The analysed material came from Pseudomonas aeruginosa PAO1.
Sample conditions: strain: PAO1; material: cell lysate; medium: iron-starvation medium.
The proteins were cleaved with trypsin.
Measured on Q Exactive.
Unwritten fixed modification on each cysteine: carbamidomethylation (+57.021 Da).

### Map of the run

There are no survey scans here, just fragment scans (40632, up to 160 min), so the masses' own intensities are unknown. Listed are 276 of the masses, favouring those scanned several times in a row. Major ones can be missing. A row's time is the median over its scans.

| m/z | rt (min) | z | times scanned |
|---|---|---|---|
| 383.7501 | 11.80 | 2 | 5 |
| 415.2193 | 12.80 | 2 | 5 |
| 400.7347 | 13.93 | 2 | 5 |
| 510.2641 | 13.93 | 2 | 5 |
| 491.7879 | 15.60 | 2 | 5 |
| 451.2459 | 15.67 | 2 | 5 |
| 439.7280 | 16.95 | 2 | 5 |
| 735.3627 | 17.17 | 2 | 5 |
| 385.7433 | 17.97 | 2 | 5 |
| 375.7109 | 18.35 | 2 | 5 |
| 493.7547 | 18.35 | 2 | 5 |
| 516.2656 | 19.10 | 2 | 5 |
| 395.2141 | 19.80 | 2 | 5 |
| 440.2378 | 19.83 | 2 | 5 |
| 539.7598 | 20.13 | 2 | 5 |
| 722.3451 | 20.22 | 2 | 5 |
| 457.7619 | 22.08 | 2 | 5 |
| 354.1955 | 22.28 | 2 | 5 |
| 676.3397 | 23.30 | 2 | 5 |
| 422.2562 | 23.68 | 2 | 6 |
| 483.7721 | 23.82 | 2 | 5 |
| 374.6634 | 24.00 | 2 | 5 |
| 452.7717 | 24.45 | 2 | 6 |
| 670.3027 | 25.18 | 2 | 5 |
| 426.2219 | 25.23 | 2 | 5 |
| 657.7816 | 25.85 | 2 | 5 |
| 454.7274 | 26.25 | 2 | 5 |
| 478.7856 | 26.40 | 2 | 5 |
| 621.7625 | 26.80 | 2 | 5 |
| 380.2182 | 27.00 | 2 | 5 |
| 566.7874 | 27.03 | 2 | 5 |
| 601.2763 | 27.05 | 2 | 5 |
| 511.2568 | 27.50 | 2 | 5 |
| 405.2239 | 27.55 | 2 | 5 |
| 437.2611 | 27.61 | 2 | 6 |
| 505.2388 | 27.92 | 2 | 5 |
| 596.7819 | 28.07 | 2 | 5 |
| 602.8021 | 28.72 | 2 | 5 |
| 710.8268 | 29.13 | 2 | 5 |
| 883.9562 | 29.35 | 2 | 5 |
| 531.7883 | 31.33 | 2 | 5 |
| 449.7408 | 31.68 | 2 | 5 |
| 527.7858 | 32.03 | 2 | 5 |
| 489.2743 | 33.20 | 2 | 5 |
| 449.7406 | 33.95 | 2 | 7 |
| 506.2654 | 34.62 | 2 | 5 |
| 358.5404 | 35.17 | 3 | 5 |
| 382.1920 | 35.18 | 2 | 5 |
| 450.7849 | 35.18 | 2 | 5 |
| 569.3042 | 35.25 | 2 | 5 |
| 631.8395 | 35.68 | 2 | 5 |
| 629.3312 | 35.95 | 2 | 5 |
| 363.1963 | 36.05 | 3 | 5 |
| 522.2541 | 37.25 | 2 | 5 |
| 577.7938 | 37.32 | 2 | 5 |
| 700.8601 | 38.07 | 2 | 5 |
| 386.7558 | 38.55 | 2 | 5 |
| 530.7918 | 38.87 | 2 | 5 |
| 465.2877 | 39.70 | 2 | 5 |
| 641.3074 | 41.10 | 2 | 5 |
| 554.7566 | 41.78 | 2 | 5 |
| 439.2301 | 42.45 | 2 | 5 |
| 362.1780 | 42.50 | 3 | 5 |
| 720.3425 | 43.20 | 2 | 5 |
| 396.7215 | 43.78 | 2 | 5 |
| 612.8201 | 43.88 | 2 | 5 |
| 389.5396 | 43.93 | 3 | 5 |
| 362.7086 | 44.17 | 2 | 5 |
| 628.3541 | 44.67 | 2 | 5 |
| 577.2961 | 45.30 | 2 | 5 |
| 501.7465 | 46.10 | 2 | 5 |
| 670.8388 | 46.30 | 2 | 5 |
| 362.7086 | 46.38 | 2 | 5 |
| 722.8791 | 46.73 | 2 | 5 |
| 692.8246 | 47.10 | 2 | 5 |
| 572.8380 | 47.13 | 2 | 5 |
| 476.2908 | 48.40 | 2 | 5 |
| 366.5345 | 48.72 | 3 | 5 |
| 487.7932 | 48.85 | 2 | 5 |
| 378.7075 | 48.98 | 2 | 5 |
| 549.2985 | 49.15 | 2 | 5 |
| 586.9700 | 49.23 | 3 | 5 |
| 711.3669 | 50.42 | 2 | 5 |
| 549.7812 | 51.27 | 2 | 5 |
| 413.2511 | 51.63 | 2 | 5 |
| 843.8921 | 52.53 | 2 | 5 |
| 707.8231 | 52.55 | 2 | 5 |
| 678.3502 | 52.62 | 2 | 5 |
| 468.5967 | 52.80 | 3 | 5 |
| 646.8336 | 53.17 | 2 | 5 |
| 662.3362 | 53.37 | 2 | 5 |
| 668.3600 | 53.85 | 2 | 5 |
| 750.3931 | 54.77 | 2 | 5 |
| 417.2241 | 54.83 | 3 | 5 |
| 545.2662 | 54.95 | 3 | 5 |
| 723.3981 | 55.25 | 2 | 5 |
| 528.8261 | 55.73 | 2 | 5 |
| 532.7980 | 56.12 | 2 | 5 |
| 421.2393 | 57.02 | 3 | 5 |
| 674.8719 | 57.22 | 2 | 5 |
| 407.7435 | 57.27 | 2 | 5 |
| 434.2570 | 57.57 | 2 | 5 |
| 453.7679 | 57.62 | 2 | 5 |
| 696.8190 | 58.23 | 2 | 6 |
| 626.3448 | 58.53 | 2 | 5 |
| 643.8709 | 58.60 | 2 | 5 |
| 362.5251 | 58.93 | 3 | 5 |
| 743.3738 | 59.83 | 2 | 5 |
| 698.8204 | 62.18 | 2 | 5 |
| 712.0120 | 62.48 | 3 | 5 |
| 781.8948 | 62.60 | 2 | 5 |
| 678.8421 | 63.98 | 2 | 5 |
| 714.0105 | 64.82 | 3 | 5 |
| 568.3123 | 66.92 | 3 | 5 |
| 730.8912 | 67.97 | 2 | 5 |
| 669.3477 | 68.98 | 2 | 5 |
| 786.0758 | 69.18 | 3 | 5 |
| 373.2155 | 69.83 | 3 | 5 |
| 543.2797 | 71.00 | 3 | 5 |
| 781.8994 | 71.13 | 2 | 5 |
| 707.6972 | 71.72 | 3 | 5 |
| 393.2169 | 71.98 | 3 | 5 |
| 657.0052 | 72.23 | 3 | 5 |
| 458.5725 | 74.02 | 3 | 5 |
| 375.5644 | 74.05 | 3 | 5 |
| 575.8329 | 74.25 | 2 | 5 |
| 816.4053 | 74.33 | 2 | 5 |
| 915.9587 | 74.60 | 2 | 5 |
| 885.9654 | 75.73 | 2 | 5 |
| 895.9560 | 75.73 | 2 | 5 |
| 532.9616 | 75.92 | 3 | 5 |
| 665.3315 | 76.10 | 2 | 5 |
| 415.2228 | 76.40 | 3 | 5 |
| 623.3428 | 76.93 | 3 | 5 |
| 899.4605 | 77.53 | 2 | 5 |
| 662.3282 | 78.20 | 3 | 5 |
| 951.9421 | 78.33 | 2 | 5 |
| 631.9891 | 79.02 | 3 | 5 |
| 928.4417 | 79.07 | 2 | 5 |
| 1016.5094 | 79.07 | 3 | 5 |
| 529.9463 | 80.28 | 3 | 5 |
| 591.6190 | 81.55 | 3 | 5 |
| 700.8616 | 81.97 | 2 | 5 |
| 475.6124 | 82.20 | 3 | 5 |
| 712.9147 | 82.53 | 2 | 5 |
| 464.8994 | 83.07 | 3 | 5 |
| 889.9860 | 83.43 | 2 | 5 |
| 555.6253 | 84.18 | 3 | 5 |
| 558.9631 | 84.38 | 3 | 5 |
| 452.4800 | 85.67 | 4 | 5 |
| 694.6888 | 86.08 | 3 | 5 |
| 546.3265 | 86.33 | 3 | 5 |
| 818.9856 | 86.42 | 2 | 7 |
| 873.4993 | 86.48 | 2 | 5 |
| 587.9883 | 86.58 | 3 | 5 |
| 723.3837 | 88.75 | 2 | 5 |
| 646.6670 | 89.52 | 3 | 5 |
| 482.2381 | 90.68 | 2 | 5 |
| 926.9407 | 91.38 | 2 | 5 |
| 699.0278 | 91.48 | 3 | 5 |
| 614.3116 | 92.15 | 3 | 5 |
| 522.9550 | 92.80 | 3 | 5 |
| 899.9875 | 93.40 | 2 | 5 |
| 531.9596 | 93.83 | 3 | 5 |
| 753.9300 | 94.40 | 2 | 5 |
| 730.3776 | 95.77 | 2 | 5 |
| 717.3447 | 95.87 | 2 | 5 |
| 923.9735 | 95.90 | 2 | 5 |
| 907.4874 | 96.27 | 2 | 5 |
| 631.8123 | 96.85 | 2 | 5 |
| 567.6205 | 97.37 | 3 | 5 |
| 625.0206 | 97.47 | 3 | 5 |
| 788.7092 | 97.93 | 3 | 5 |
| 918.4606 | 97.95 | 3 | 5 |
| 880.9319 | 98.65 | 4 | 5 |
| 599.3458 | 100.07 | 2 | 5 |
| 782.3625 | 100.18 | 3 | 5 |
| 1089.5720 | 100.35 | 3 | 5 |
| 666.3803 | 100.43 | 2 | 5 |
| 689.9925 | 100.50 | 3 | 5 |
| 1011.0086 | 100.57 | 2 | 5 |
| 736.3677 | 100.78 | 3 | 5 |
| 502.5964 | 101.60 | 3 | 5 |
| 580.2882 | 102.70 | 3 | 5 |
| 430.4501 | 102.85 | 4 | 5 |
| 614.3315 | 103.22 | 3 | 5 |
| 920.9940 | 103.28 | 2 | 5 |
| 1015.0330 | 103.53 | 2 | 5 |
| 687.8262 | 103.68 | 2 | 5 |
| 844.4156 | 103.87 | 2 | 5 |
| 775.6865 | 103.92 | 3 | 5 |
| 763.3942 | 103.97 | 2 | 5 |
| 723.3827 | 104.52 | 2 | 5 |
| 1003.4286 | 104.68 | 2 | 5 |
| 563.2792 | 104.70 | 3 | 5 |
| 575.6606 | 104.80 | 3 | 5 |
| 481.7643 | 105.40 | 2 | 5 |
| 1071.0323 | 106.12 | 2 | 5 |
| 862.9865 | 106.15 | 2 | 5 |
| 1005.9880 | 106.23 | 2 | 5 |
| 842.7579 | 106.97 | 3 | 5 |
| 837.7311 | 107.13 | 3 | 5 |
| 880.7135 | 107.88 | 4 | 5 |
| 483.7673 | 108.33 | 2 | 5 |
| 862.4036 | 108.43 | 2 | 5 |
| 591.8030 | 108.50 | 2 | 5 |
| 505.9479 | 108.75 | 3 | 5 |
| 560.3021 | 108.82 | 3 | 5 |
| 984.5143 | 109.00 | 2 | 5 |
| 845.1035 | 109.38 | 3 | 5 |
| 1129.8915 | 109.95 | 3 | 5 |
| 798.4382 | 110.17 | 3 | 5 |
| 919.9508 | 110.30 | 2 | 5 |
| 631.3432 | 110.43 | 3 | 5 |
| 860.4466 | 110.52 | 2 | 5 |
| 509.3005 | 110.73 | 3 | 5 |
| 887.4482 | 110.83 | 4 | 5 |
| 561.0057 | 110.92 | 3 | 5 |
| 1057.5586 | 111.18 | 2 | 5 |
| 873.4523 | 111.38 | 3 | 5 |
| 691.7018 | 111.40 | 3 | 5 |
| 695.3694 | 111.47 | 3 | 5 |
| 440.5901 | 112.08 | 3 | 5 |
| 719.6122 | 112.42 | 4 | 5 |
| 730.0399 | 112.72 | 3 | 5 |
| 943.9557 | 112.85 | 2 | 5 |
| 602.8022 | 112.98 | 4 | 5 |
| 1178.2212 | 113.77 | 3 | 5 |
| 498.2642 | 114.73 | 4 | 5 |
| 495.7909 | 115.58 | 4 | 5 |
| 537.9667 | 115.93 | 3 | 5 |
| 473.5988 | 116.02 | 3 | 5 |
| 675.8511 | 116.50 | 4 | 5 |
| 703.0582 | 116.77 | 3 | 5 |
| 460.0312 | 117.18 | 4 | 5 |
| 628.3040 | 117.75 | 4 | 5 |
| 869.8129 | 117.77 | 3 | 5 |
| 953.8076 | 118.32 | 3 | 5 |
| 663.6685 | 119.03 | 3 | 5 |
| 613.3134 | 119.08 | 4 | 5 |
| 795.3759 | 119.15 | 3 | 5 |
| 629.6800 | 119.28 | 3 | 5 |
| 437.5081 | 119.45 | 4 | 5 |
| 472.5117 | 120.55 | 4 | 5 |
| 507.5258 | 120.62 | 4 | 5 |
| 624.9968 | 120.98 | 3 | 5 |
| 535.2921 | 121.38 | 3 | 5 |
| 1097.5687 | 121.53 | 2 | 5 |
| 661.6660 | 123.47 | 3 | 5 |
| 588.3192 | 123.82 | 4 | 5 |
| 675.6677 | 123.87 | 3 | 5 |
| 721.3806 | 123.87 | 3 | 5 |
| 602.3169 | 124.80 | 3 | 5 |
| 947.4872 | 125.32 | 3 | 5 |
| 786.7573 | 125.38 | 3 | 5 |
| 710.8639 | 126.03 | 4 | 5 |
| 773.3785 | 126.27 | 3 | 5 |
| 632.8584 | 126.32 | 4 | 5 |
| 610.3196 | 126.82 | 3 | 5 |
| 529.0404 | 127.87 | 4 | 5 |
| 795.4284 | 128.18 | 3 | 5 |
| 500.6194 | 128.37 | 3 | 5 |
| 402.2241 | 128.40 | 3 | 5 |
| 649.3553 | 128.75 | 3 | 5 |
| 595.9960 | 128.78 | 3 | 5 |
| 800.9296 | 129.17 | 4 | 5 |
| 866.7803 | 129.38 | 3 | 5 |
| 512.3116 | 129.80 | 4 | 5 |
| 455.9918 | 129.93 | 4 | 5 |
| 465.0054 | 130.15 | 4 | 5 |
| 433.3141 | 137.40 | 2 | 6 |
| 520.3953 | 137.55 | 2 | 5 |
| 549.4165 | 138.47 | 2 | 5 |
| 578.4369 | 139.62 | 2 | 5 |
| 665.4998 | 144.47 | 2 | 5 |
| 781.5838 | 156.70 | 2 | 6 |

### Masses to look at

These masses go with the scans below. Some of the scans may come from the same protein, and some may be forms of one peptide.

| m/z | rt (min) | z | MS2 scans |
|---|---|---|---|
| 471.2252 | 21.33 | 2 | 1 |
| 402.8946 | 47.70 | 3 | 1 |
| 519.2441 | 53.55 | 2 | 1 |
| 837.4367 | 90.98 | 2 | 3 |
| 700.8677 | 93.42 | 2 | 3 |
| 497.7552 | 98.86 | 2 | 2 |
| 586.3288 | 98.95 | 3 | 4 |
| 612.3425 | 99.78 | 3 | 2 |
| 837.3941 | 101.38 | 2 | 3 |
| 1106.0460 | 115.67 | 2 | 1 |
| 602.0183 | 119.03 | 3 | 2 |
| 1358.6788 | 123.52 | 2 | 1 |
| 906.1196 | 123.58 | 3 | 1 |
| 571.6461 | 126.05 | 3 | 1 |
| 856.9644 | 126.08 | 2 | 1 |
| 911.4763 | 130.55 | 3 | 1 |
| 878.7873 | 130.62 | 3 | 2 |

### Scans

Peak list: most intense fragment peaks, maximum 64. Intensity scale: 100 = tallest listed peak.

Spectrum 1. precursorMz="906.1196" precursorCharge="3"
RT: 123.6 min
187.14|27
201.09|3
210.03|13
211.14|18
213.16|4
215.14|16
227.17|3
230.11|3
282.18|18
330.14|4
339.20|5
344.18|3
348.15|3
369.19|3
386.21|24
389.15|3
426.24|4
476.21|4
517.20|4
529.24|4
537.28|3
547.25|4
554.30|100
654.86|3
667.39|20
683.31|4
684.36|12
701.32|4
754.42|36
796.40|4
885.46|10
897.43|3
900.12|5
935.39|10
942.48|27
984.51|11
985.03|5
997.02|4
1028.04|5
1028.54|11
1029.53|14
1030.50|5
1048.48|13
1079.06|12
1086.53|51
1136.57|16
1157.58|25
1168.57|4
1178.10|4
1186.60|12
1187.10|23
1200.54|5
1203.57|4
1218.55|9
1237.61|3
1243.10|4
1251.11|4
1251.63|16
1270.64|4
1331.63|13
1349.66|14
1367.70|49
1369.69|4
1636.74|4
Proposed sequence: EAFAGACLDLSTLPLAGSGMSLPAPGGR (prob. 99%)
What each peak is:
* 187.14 = int. TL-CO
* 201.09 = b2
* 211.14 = int. LP
* 215.14 = int. TL
* 282.18 = int. PLA
* 330.14 = b3-H2O
* 339.20 = int. PLAG
* 348.15 = b3
* 369.19 = y4-NH3
* 386.21 = y4
* 389.15 = int. CLD
* 426.24 = int. PLAGS
* 476.21 = b5
* 529.24 = b6-H2O
* 537.28 = y6-NH3
* 547.25 = b6
* 554.30 = y6
* 667.39 = y7
* 684.36 = y15(2+)
* 754.42 = y8
* 885.46 = y9
* 900.12 = precursor-H2O(3+)
* 935.39 = b9
* 942.48 = y10
* 997.02 = y21-NH3(2+)
* 1029.53 = y11
* 1048.48 = b10
* 1086.53 = y12
* 1157.58 = y13
* 1218.55 = b12-H2O
* 1270.64 = y14
* 1331.63 = b13-H2O
* 1367.70 = y15

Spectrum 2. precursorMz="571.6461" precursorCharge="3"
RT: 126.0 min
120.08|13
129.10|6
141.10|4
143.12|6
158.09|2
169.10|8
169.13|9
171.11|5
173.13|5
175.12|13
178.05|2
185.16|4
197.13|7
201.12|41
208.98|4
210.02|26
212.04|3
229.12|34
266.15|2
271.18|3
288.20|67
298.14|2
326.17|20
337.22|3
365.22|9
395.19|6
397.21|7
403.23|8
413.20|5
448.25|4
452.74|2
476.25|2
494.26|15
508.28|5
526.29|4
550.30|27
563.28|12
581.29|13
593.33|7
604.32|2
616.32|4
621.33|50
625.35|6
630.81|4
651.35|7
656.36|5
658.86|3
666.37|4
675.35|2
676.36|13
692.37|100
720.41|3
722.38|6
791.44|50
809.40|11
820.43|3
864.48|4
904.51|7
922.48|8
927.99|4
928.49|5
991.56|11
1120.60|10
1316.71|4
Proposed sequence: VEPAPVESLVAAFDLR (prob. 99%)
What each peak is:
* 120.08 = F immonium
* 141.10 = int. PA-CO
* 143.12 = int. VA-CO
* 158.09 = y1-NH3
* 169.10 = int. PA
* 169.13 = int. PV-CO
* 171.11 = int. VA
* 175.12 = y1
* 197.13 = int. PV
* 201.12 = a2
* 229.12 = b2
* 266.15 = int. PAP
* 271.18 = y2-NH3
* 288.20 = y2
* 298.14 = int. EPA
* 326.17 = b3
* 365.22 = int. PAPV
* 395.19 = int. EPAP
* 397.21 = b4
* 403.23 = y3
* 413.20 = int. PVES
* 476.25 = b5-H2O
* 494.26 = b5
* 526.29 = int. PVESL
* 550.30 = y4
* 581.29 = int. PAPVES
* 593.33 = b6
* 621.33 = y5
* 625.35 = int. PVESLV
* 658.86 = y12(2+)
* 692.37 = y6
* 722.38 = b7
* 791.44 = y7
* 809.40 = b8
* 922.48 = b9
* 991.56 = y9
* 1120.60 = y10
* 1316.71 = y12

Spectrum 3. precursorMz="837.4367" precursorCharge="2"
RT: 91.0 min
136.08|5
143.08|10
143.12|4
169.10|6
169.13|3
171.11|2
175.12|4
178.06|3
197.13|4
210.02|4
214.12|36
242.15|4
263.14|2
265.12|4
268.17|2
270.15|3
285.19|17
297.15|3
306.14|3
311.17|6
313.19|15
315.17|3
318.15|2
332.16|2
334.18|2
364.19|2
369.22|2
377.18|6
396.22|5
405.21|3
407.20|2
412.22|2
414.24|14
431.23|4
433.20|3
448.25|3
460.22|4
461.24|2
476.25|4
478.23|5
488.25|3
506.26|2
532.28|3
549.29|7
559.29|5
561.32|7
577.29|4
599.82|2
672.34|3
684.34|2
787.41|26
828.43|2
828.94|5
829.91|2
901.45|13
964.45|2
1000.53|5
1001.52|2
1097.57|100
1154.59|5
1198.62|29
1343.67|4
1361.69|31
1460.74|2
Proposed sequence: AAAVYTPVNPEFPAAR (prob. 99%)
What each peak is:
* 136.08 = Y immonium
* 143.08 = b2
* 143.12 = int. AV-CO
* 169.10 = int. PA
* 169.13 = int. PV-CO
* 171.11 = int. AV
* 175.12 = y1
* 197.13 = int. PV
* 214.12 = b3
* 242.15 = int. AAV
* 263.14 = int. VY
* 265.12 = int. YT
* 285.19 = a4
* 311.17 = int. PVN
* 313.19 = b4
* 334.18 = int. AVY
* 364.19 = int. VYT
* 405.21 = int. AAVY
* 412.22 = int. TPVN
* 414.24 = y4
* 448.25 = a5
* 461.24 = int. VYTP
* 476.25 = b5
* 549.29 = y10(2+)
* 559.29 = b6-H2O
* 561.32 = y5
* 577.29 = b6
* 599.82 = y11(2+)
* 672.34 = y6-H2O
* 684.34 = int. PVNPEF
* 787.41 = y7
* 828.43 = precursor-H2O(2+)
* 901.45 = y8
* 1000.53 = y9
* 1097.57 = y10
* 1198.62 = y11
* 1343.67 = y12-H2O
* 1361.69 = y12

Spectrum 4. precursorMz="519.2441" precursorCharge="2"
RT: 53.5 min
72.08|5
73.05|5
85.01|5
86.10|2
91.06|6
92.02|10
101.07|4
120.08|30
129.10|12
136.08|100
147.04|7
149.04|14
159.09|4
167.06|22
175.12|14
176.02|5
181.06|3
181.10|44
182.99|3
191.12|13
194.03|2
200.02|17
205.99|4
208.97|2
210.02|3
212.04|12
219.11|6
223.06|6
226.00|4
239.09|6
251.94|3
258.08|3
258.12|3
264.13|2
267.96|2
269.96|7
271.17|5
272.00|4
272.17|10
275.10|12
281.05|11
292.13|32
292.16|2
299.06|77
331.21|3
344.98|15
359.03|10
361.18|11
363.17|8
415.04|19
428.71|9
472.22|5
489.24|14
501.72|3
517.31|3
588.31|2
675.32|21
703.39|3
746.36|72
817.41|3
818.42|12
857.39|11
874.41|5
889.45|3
Proposed sequence: YQAWQGER (prob. 99%)
What each peak is:
* 101.07 = Q immonium
* 136.08 = Y immonium
* 159.09 = W immonium
* 175.12 = y1
* 258.12 = int. AW
* 264.13 = a2
* 275.10 = b2-NH3
* 292.13 = b2
* 361.18 = y3
* 363.17 = b3
* 428.71 = y7-H2O(2+)
* 472.22 = y4-NH3
* 489.24 = y4
* 675.32 = y5
* 746.36 = y6
* 857.39 = y7-NH3
* 874.41 = y7

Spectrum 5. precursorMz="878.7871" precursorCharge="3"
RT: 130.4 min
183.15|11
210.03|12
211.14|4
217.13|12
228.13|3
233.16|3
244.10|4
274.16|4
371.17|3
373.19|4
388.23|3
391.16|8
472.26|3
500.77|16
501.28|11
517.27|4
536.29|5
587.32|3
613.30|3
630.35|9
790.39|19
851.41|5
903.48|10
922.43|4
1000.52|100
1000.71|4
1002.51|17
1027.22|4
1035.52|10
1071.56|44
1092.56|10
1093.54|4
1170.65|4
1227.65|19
Proposed sequence: LFNEFAELAGPFAGVAPLCLENVR (prob. 99%)
What each peak is:
* 183.15 = int. PL-CO
* 211.14 = int. PL
* 228.13 = int. AGV
* 233.16 = a2
* 244.10 = int. NE
* 371.17 = int. PLC
* 373.19 = int. AGPF
* 388.23 = y3
* 391.16 = int. FNE
* 472.26 = int. PFAGV
* 500.77 = y8(2+)
* 517.27 = y4
* 536.29 = y9(2+)
* 613.30 = int. PLCLE
* 630.35 = y5
* 790.39 = y6
* 851.41 = b7
* 903.48 = y7
* 1000.52 = y8
* 1035.52 = b9
* 1071.56 = y9
* 1092.56 = b10
* 1170.65 = y10
* 1227.65 = y11

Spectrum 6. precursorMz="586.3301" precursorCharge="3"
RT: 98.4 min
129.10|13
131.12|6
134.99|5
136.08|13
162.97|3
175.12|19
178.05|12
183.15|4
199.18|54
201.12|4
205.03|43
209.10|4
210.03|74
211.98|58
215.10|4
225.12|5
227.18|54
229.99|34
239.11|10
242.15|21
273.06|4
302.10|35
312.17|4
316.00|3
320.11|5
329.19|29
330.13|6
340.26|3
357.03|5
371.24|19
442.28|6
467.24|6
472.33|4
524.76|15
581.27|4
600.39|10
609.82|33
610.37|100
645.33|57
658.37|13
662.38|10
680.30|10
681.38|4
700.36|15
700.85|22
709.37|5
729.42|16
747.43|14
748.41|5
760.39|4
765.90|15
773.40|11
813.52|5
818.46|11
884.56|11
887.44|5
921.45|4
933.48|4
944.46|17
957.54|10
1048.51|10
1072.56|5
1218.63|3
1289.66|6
Proposed sequence: LLLQAGLDDAHPALPGR (prob. 99%)
What each peak is:
* 175.12 = y1
* 199.18 = a2
* 209.10 = int. AH
* 227.18 = b2
* 242.15 = int. LQ
* 302.10 = int. DDA
* 312.17 = y3-NH3
* 329.19 = y3
* 340.26 = b3
* 442.28 = y4
* 467.24 = y9(2+)
* 524.76 = y10(2+)
* 609.82 = y12(2+)
* 610.37 = y6
* 645.33 = y13(2+)
* 700.36 = y14-H2O(2+)
* 700.85 = y14-NH3(2+)
* 709.37 = y14(2+)
* 747.43 = y7
* 765.90 = y15(2+)
* 818.46 = y8
* 933.48 = y9
* 1048.51 = y10
* 1218.63 = y12
* 1289.66 = y13
Likely also present: VDDLEQAILR, 2+, precursor 586.32. Ions: b2 215.10, b3 330.13, y5 600.39, y6 729.42, y8 957.54, y9 1072.56

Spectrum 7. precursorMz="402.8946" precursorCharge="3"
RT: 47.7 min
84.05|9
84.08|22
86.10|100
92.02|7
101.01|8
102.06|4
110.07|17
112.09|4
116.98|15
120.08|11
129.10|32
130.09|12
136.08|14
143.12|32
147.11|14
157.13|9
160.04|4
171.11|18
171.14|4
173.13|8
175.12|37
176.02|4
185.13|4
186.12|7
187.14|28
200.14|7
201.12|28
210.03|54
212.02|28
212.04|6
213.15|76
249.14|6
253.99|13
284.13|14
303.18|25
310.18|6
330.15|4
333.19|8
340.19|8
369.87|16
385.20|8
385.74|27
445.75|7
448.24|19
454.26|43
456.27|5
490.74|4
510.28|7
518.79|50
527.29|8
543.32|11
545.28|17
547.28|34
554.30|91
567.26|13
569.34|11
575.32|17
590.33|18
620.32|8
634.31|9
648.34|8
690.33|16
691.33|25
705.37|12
Proposed sequence: VAEHARPTIGR (prob. 99%)
What each peak is:
* 84.05 = E-H2O immonium
* 86.10 = L/I immonium
* 102.06 = E immonium
* 110.07 = H immonium
* 112.09 = R-NH3 immonium
* 143.12 = a2
* 171.11 = b2
* 175.12 = y1
* 303.18 = y8(3+)
* 369.87 = y10(3+)
* 385.74 = y7(2+)
* 445.75 = y8-NH3(2+)
* 454.26 = y8(2+)
* 510.28 = y9-NH3(2+)
* 518.79 = y9(2+)
* 543.32 = y5
* 554.30 = y10(2+)

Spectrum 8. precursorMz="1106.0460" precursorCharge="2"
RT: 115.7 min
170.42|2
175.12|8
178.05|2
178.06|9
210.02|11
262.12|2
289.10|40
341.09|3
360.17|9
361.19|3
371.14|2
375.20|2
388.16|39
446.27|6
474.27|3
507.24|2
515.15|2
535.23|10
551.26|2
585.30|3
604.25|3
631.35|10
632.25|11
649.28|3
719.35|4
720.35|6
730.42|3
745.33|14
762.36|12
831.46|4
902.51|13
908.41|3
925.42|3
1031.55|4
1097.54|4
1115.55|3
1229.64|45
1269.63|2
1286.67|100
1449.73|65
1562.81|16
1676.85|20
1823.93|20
Proposed sequence: CQVFNLYGPTEATVNASLAR (prob. 99%)
What each peak is:
* 175.12 = y1
* 262.12 = int. FN
* 289.10 = b2
* 360.17 = a3
* 361.19 = int. VFN
* 371.14 = b3-NH3
* 375.20 = int. QVF
* 388.16 = b3
* 446.27 = y4
* 474.27 = int. VFNL
* 507.24 = a4
* 535.23 = b4
* 631.35 = y6
* 632.25 = b5-NH3
* 649.28 = b5
* 730.42 = y7
* 745.33 = b6-NH3
* 762.36 = b6
* 831.46 = y8
* 902.51 = y9
* 908.41 = b7-NH3
* 925.42 = b7
* 1031.55 = y10
* 1097.54 = precursor-NH3(2+)
* 1115.55 = y11-NH3
* 1229.64 = y12
* 1269.63 = y13-NH3
* 1286.67 = y13
* 1449.73 = y14
* 1562.81 = y15
* 1676.85 = y16
* 1823.93 = y17

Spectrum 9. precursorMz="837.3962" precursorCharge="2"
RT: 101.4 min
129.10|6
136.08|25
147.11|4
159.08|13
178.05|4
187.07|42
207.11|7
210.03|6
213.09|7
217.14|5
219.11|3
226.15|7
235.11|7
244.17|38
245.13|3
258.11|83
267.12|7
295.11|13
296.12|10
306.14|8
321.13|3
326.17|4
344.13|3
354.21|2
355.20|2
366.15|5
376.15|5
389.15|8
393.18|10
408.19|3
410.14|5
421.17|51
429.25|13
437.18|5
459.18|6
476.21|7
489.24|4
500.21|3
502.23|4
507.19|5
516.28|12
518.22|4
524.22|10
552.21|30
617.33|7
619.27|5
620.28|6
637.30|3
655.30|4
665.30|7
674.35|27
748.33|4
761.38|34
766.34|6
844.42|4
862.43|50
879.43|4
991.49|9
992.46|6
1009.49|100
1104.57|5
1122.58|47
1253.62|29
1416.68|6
Proposed sequence: DAAYMIFTSGTSGQPK (prob. 99%)
What each peak is:
* 129.10 = y1-H2O
* 136.08 = Y immonium
* 147.11 = y1
* 159.08 = a2
* 187.07 = b2
* 207.11 = int. AY-CO
* 217.14 = int. MI-CO
* 226.15 = y2-H2O
* 235.11 = int. AY
* 244.17 = y2
* 245.13 = int. MI
* 258.11 = b3
* 267.12 = int. YM-CO
* 295.11 = int. YM
* 306.14 = int. AAY
* 354.21 = y3-H2O
* 355.20 = y3-NH3
* 366.15 = int. AYM
* 393.18 = a4
* 408.19 = int. YMI
* 421.17 = b4
* 429.25 = y4
* 437.18 = int. AAYM
* 516.28 = y5
* 524.22 = a5
* 552.21 = b5
* 617.33 = y6
* 637.30 = a6
* 665.30 = b6
* 674.35 = y7
* 761.38 = y8
* 844.42 = y9-H2O
* 862.43 = y9
* 991.49 = y10-H2O
* 992.46 = y10-NH3
* 1009.49 = y10
* 1104.57 = y11-H2O
* 1122.58 = y11
* 1253.62 = y12
* 1416.68 = y13

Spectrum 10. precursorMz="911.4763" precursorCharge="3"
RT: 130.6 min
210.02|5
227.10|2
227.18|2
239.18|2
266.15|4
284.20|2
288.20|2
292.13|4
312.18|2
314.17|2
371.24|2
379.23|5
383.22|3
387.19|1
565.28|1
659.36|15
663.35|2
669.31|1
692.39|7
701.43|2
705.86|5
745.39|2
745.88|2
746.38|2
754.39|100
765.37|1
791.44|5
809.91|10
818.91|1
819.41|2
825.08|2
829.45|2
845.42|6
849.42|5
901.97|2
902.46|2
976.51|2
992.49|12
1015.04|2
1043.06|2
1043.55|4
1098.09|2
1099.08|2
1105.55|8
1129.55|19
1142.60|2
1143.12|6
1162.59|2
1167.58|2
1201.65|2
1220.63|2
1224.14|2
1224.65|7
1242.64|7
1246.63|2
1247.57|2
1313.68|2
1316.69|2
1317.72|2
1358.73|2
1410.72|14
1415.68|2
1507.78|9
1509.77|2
Proposed sequence: no peptide assigned

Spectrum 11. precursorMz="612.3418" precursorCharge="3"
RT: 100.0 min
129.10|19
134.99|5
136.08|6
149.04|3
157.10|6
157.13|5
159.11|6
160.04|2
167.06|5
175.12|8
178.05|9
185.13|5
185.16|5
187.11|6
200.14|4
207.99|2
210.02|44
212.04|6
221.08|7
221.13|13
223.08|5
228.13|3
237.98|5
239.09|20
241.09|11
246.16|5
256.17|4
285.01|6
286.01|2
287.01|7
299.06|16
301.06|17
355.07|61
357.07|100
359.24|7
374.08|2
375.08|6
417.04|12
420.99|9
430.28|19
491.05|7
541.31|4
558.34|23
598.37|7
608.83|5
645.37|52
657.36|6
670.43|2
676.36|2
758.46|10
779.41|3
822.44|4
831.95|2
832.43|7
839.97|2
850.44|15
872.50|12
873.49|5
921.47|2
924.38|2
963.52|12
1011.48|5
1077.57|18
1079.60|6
Proposed sequence: GVVVEHASALNLSQALAR (prob. 99%)
What each peak is:
* 129.10 = a2
* 157.10 = b2
* 175.12 = y1
* 246.16 = y2
* 256.17 = b3
* 359.24 = y3
* 430.28 = y4
* 541.31 = y5-NH3
* 558.34 = y5
* 645.37 = y6
* 758.46 = y7
* 779.41 = b8
* 822.44 = b17-NH3(2+)
* 832.43 = b9-H2O
* 839.97 = y16(2+)
* 850.44 = b9
* 872.50 = y8
* 963.52 = b10
* 1077.57 = b11

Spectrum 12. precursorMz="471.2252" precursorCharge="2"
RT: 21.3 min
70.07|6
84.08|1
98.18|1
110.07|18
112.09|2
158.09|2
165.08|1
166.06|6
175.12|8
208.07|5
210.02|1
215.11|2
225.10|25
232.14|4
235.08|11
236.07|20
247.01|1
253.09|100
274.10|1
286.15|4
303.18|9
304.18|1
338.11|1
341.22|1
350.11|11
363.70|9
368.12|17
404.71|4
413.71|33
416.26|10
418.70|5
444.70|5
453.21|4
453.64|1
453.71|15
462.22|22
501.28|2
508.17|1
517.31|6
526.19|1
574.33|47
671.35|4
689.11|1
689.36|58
Proposed sequence: DHDGTLAGR (prob. 99%)
What each peak is:
* 110.07 = H immonium
* 112.09 = R-NH3 immonium
* 158.09 = y1-NH3
* 175.12 = y1
* 215.11 = y2-NH3
* 225.10 = a2
* 232.14 = y2
* 235.08 = b2-H2O
* 253.09 = b2
* 274.10 = int. DGT
* 286.15 = y3-NH3
* 303.18 = y3
* 350.11 = b3-H2O
* 368.12 = b3
* 404.71 = y8-H2O(2+)
* 413.71 = y8(2+)
* 416.26 = y4
* 462.22 = precursor-H2O(2+)
* 508.17 = b5-H2O
* 517.31 = y5
* 526.19 = b5
* 574.33 = y6
* 671.35 = y7-H2O
* 689.36 = y7

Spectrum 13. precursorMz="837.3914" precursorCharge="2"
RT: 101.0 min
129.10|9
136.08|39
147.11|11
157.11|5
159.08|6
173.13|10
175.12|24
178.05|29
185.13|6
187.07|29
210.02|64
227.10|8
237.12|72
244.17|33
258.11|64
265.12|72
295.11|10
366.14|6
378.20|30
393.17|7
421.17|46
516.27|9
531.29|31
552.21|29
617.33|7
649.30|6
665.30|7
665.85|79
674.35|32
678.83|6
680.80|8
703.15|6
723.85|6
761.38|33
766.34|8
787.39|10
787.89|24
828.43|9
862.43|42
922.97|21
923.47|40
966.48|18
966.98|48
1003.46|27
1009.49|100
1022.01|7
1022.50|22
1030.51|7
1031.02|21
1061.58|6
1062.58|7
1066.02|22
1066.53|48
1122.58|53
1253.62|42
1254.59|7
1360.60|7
The same precursor as scan 9 and at about the same time. Recurring here: scan 9's y5, y6, y7, y8, y9, y10, y11 and y12.
Proposed sequence: DAAYMIFTSGTSGQPK (prob. 90%)
What each peak is:
* 129.10 = y1-H2O
* 136.08 = Y immonium
* 147.11 = y1
* 159.08 = a2
* 187.07 = b2
* 244.17 = y2
* 258.11 = b3
* 295.11 = int. YM
* 421.17 = b4
* 516.27 = y5
* 552.21 = b5
* 617.33 = y6
* 665.30 = b6
* 674.35 = y7
* 761.38 = y8
* 862.43 = y9
* 1009.49 = y10
* 1122.58 = y11
* 1253.62 = y12

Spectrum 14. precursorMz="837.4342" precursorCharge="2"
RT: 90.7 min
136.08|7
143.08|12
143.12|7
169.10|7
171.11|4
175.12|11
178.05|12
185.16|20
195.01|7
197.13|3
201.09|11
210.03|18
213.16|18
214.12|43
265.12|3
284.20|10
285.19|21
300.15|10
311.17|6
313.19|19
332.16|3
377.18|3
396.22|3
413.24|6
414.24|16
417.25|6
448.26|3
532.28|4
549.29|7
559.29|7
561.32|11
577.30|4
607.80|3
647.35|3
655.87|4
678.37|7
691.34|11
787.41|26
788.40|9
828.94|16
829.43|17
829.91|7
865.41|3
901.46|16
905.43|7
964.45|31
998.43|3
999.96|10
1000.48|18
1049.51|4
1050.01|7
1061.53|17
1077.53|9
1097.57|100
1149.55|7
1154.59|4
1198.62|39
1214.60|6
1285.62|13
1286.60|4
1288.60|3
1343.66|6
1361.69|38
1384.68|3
Same precursor as scan 3 and at about the same time. Shared peaks include that scan's y4, y5, y7, y8, y10, y10(2+), y11 and y12.
Proposed sequence: AAAVYTPVNPEFPAAR (prob. 99%)
What each peak is:
* 136.08 = Y immonium
* 143.08 = b2
* 143.12 = int. AV-CO
* 169.10 = int. PA
* 171.11 = int. AV
* 175.12 = y1
* 197.13 = int. PV
* 214.12 = b3
* 265.12 = int. YT
* 285.19 = a4
* 311.17 = int. PVN
* 313.19 = b4
* 414.24 = y4
* 549.29 = y10(2+)
* 559.29 = b6-H2O
* 561.32 = y5
* 577.30 = b6
* 787.41 = y7
* 901.46 = y8
* 1097.57 = y10
* 1198.62 = y11
* 1361.69 = y12
Likely also present: VLAEVAPTSEEVSHGVVDAETQSR, 3+, precursor 837.42. Ions: b2 213.16, b3 284.20, b4 413.24, y6 691.34, y8 905.43, y10 1061.53, y12 1285.62, y13 1384.68

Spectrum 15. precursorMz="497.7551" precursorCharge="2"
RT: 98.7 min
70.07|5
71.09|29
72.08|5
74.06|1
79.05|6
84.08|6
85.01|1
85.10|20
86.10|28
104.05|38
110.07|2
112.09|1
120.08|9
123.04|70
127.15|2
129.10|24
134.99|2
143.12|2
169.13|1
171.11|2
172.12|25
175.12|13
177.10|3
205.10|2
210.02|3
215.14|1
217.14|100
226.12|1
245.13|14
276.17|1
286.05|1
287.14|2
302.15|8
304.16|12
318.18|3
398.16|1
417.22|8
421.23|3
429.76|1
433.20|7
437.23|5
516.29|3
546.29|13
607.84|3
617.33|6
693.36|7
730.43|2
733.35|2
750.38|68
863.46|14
Proposed sequence: MLGFLEER (prob. 99%)
What each peak is:
* 86.10 = L/I immonium
* 104.05 = M immonium
* 112.09 = R-NH3 immonium
* 120.08 = F immonium
* 143.12 = int. LG-CO
* 171.11 = int. LG
* 175.12 = y1
* 177.10 = int. GF-CO
* 205.10 = int. GF
* 217.14 = a2
* 245.13 = b2
* 287.14 = y2-NH3
* 302.15 = b3
* 304.16 = y2
* 318.18 = int. LGF
* 433.20 = y3
* 546.29 = y4
* 693.36 = y5
* 733.35 = y6-NH3
* 750.38 = y6
* 863.46 = y7

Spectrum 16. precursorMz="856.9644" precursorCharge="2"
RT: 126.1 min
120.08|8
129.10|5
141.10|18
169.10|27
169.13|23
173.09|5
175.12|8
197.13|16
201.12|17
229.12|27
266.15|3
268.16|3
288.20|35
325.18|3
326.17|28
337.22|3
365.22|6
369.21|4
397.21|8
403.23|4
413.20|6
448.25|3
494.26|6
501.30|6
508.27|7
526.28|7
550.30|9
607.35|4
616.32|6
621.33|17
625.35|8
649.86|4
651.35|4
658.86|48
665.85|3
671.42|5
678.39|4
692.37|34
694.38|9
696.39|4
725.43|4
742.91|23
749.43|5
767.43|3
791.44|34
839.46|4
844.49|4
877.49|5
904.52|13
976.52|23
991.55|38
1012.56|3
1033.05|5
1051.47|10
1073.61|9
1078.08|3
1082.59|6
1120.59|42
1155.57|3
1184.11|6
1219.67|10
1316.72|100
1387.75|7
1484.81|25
Same neutral mass as scan 2, in a different charge state and at about the same time. Recurring here: scan 2's y4, y5, y6, y7, y9, y10, y12 and y12(2+).
Proposed sequence: VEPAPVESLVAAFDLR (prob. 99%)
What each peak is:
* 120.08 = F immonium
* 141.10 = int. PA-CO
* 169.10 = int. PA
* 169.13 = int. PV-CO
* 175.12 = y1
* 197.13 = int. PV
* 201.12 = a2
* 229.12 = b2
* 266.15 = int. PAP
* 268.16 = int. APV
* 288.20 = y2
* 326.17 = b3
* 365.22 = int. PAPV
* 369.21 = a4
* 397.21 = b4
* 403.23 = y3
* 413.20 = int. PVES
* 494.26 = b5
* 526.28 = int. PVESL
* 550.30 = y4
* 621.33 = y5
* 625.35 = int. PVESLV
* 649.86 = y12-H2O(2+)
* 658.86 = y12(2+)
* 692.37 = y6
* 694.38 = y13(2+)
* 742.91 = y14(2+)
* 791.44 = y7
* 904.52 = y8
* 991.55 = y9
* 1120.59 = y10
* 1219.67 = y11
* 1316.72 = y12
* 1387.75 = y13
* 1484.81 = y14

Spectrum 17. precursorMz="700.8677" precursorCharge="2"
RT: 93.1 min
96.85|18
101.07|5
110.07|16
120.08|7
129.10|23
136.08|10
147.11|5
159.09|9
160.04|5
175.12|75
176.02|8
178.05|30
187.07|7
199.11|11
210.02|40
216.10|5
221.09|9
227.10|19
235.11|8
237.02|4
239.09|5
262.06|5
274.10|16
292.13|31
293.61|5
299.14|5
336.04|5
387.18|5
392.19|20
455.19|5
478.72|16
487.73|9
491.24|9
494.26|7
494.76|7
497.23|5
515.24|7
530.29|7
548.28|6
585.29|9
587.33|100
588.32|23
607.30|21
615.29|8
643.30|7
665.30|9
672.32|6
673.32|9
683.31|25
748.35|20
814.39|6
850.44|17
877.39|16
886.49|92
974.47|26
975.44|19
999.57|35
Proposed sequence: GASGELWIGGAGVAR (prob. 90%)
What each peak is:
* 101.07 = a2
* 159.09 = W immonium
* 175.12 = y1
* 216.10 = b3
* 274.10 = int. SGE
* 387.18 = int. SGEL
* 515.24 = b6
* 587.33 = y7
* 683.31 = b7-H2O
* 886.49 = y9
* 999.57 = y10

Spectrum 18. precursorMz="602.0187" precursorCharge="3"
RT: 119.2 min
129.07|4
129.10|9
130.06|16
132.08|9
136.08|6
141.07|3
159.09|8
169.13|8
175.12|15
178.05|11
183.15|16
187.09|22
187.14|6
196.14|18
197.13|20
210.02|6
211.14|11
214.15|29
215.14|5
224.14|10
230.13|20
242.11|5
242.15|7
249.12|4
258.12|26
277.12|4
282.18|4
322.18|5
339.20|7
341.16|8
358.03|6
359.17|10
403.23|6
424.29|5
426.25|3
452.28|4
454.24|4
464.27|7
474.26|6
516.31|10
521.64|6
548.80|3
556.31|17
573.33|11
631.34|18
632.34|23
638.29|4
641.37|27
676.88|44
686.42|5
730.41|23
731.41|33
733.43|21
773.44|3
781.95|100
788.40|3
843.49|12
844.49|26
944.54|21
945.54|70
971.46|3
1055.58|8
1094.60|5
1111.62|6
Proposed sequence: QLPLAGLPLIGAAERER (prob. 90%)
What each peak is:
* 175.12 = y1
* 214.15 = a2
* 224.14 = b2-H2O
* 242.15 = b2
* 282.18 = int. PLA
* 322.18 = b3-NH3
* 339.20 = b3
* 424.29 = a4
* 452.28 = b4
* 521.64 = y15(3+)
* 556.31 = y10(2+)
* 641.37 = y12(2+)
* 676.88 = y13(2+)
* 733.43 = y14(2+)
* 781.95 = y15(2+)
* 788.40 = y7
* 1111.62 = y10

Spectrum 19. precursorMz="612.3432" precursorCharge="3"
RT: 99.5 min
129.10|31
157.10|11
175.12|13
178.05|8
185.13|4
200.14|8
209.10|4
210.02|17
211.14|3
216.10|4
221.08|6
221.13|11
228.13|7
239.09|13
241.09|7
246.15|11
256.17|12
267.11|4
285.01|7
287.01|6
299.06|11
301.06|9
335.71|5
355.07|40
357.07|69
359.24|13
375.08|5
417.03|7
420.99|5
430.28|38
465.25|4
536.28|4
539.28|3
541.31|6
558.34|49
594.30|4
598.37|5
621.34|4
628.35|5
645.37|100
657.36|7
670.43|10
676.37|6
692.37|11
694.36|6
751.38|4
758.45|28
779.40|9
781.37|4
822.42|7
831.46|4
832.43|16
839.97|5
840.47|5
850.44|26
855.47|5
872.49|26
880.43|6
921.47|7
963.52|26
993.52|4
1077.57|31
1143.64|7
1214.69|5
The same precursor as scan 11 and at about the same time. Recurring here: scan 11's y2, y3, y4, y5, y6, y7, y8 and y16(2+).
Proposed sequence: GVVVEHASALNLSQALAR (prob. 99%)
What each peak is:
* 129.10 = a2
* 157.10 = b2
* 175.12 = y1
* 185.13 = int. AL
* 200.14 = int. LN-CO
* 209.10 = int. HA
* 216.10 = int. SQ
* 228.13 = int. LN
* 246.15 = y2
* 256.17 = b3
* 267.11 = int. EH
* 359.24 = y3
* 430.28 = y4
* 465.25 = int. VVEH
* 539.28 = b11(2+)
* 541.31 = y5-NH3
* 558.34 = y5
* 621.34 = b6
* 628.35 = y6-NH3
* 645.37 = y6
* 692.37 = b7
* 758.45 = y7
* 779.40 = b8
* 831.46 = y16-NH3(2+)
* 832.43 = b9-H2O
* 839.97 = y16(2+)
* 840.47 = y16(2+) M+1
* 850.44 = b9
* 855.47 = y8-NH3
* 872.49 = y8
* 963.52 = b10
* 1077.57 = b11
* 1143.64 = y11
* 1214.69 = y12

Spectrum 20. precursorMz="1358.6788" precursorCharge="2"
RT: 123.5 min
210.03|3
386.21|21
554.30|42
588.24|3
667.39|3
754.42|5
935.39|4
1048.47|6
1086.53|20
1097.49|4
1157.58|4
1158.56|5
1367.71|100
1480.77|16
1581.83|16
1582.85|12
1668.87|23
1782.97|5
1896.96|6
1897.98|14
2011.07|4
The same neutral mass as scan 1, at another charge and at about the same time. Recurring here: scan 1's b10, y4, y6, y7, y8, y12, y13 and y15.
Proposed sequence: EAFAGACLDLSTLPLAGSGMSLPAPGGR (prob. 90%)
What each peak is:
* 386.21 = y4
* 554.30 = y6
* 667.39 = y7
* 754.42 = y8
* 935.39 = b9
* 1048.47 = b10
* 1086.53 = y12
* 1157.58 = y13
* 1367.71 = y15
* 1480.77 = y16
* 1581.83 = y17
* 1668.87 = y18
* 1896.96 = y20

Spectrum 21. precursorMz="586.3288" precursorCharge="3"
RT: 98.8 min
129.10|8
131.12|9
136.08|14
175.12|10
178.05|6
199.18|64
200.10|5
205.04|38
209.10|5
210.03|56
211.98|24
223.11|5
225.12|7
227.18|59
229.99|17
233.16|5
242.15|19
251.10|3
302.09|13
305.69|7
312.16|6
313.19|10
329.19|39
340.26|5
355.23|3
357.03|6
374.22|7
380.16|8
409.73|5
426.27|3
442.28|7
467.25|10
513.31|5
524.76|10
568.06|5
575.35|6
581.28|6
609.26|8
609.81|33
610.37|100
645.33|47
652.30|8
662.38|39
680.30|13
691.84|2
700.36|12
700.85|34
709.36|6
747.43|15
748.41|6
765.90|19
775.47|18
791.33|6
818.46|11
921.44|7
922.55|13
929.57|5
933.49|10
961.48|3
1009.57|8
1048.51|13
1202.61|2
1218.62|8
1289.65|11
The same precursor as scan 6 and at about the same time. The peaks in common include scan 6's y10, y10(2+), y12, y12(2+), y13, y13(2+), y14(2+) and y15(2+).
Proposed sequence: LLLQAGLDDAHPALPGR (prob. 99%)
What each peak is:
* 175.12 = y1
* 199.18 = a2
* 200.10 = int. QA
* 209.10 = int. AH
* 227.18 = b2
* 242.15 = int. LQ
* 305.69 = y6(2+)
* 312.16 = y3-NH3
* 313.19 = int. LQA
* 329.19 = y3
* 340.26 = b3
* 355.23 = int. LLQ
* 374.22 = y7(2+)
* 409.73 = y8(2+)
* 426.27 = int. LLQA
* 442.28 = y4
* 467.25 = y9(2+)
* 513.31 = y5
* 524.76 = y10(2+)
* 609.81 = y12(2+)
* 610.37 = y6
* 645.33 = y13(2+)
* 700.36 = y14-H2O(2+)
* 700.85 = y14-NH3(2+)
* 709.36 = y14(2+)
* 747.43 = y7
* 765.90 = y15(2+)
* 818.46 = y8
* 933.49 = y9
* 1048.51 = y10
* 1218.62 = y12
* 1289.65 = y13

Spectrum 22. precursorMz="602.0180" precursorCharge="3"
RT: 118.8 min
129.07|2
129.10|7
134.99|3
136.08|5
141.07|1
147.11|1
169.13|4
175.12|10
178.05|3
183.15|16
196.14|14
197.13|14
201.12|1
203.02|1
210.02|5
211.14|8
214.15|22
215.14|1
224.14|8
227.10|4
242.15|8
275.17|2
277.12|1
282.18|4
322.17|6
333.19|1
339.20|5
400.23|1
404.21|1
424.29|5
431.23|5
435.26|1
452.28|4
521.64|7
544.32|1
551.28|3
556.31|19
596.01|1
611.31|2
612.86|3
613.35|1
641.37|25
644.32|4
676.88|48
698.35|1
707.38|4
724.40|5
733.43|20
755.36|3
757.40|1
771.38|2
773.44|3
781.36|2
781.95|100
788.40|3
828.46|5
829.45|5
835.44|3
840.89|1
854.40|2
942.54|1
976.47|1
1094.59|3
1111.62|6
The same precursor as scan 18 and at about the same time. Recurring here: scan 18's y7, y10, y10(2+), y12(2+), y13(2+), y14(2+), y15(2+) and y15(3+).
Proposed sequence: QLPLAGLPLIGAAERER (prob. 99%)
What each peak is:
* 129.07 = int. AG
* 175.12 = y1
* 183.15 = int. LP-CO
* 211.14 = int. LP
* 214.15 = a2
* 224.14 = b2-H2O
* 242.15 = b2
* 282.18 = int. PLA
* 322.17 = b3-NH3
* 339.20 = b3
* 424.29 = a4
* 435.26 = b4-NH3
* 452.28 = b4
* 521.64 = y15(3+)
* 556.31 = y10(2+)
* 596.01 = precursor-H2O(3+)
* 612.86 = y11(2+)
* 641.37 = y12(2+)
* 676.88 = y13(2+)
* 733.43 = y14(2+)
* 781.95 = y15(2+)
* 788.40 = y7
* 1094.59 = y10-NH3
* 1111.62 = y10

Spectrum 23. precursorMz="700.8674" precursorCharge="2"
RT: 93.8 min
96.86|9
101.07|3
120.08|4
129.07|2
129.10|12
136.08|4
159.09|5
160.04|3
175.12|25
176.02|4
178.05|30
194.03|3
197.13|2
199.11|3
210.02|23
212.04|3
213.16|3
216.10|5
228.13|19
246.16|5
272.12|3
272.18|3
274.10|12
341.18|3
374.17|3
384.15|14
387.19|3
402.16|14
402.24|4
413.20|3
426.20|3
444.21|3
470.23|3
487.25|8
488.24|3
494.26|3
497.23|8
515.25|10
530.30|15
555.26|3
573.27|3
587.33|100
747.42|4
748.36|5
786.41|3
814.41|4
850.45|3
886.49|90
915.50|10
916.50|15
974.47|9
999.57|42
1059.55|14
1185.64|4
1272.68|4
The same precursor as scan 17. The peaks in common include scan 17's b3, b6, y1, y7, y9 and y10.
Proposed sequence: GASGELWIGGAGVAR (prob. 99%)
What each peak is:
* 101.07 = a2
* 129.07 = b2
* 159.09 = W immonium
* 175.12 = y1
* 216.10 = b3
* 228.13 = int. IGG
* 246.16 = y2
* 274.10 = int. SGE
* 374.17 = a5
* 384.15 = b5-H2O
* 387.19 = int. SGEL
* 402.16 = b5
* 402.24 = y4
* 487.25 = a6
* 497.23 = b6-H2O
* 515.25 = b6
* 530.30 = y6
* 587.33 = y7
* 786.41 = a8
* 814.41 = b8
* 886.49 = y9
* 999.57 = y10
* 1185.64 = y12
* 1272.68 = y13

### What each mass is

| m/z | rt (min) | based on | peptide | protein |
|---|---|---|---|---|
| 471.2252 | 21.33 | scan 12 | DHDGTLAGR | ambE |
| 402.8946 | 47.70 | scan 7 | VAEHARPTIGR | ambE |
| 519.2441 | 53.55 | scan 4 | YQAWQGER | ambE |
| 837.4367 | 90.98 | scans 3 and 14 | AAAVYTPVNPEFPAAR | ambE |
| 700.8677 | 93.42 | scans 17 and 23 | GASGELWIGGAGVAR | ambE |
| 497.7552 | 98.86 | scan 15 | MLGFLEER | ambE |
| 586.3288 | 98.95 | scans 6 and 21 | LLLQAGLDDAHPALPGR | ambE |
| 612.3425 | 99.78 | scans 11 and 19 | GVVVEHASALNLSQALAR | ambE |
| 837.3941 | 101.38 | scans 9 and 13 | DAAYMIFTSGTSGQPK | ambE |
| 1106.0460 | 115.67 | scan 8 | CQVFNLYGPTEATVNASLAR | ambE |
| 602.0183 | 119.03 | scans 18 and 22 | QLPLAGLPLIGAAERER | ambE |
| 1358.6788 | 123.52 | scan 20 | EAFAGACLDLSTLPLAGSGMSLPAPGGR | ambE |
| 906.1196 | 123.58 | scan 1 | EAFAGACLDLSTLPLAGSGMSLPAPGGR | ambE |
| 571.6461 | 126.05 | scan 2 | VEPAPVESLVAAFDLR | ambE |
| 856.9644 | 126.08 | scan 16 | VEPAPVESLVAAFDLR | ambE |
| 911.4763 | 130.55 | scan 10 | unassigned | - |
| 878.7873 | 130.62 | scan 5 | LFNEFAELAGPFAGVAPLCLENVR | ambE |

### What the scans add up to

- Scans 1, 2, 3, 4, 5, 6, 7, 8, 9, 11, 12, 13, 14, 15, 16, 17, 18, 19, 20, 21, 22 and 23: 14 peptides of AMB antimetabolite synthetase AmbE (ambE, Q9I1H3). These scans cover residues 284-307, 392-400, 417-457, 521-536, 561-622, 673-680, 694-710, 732-762 and 782-796 of its 2124 residues.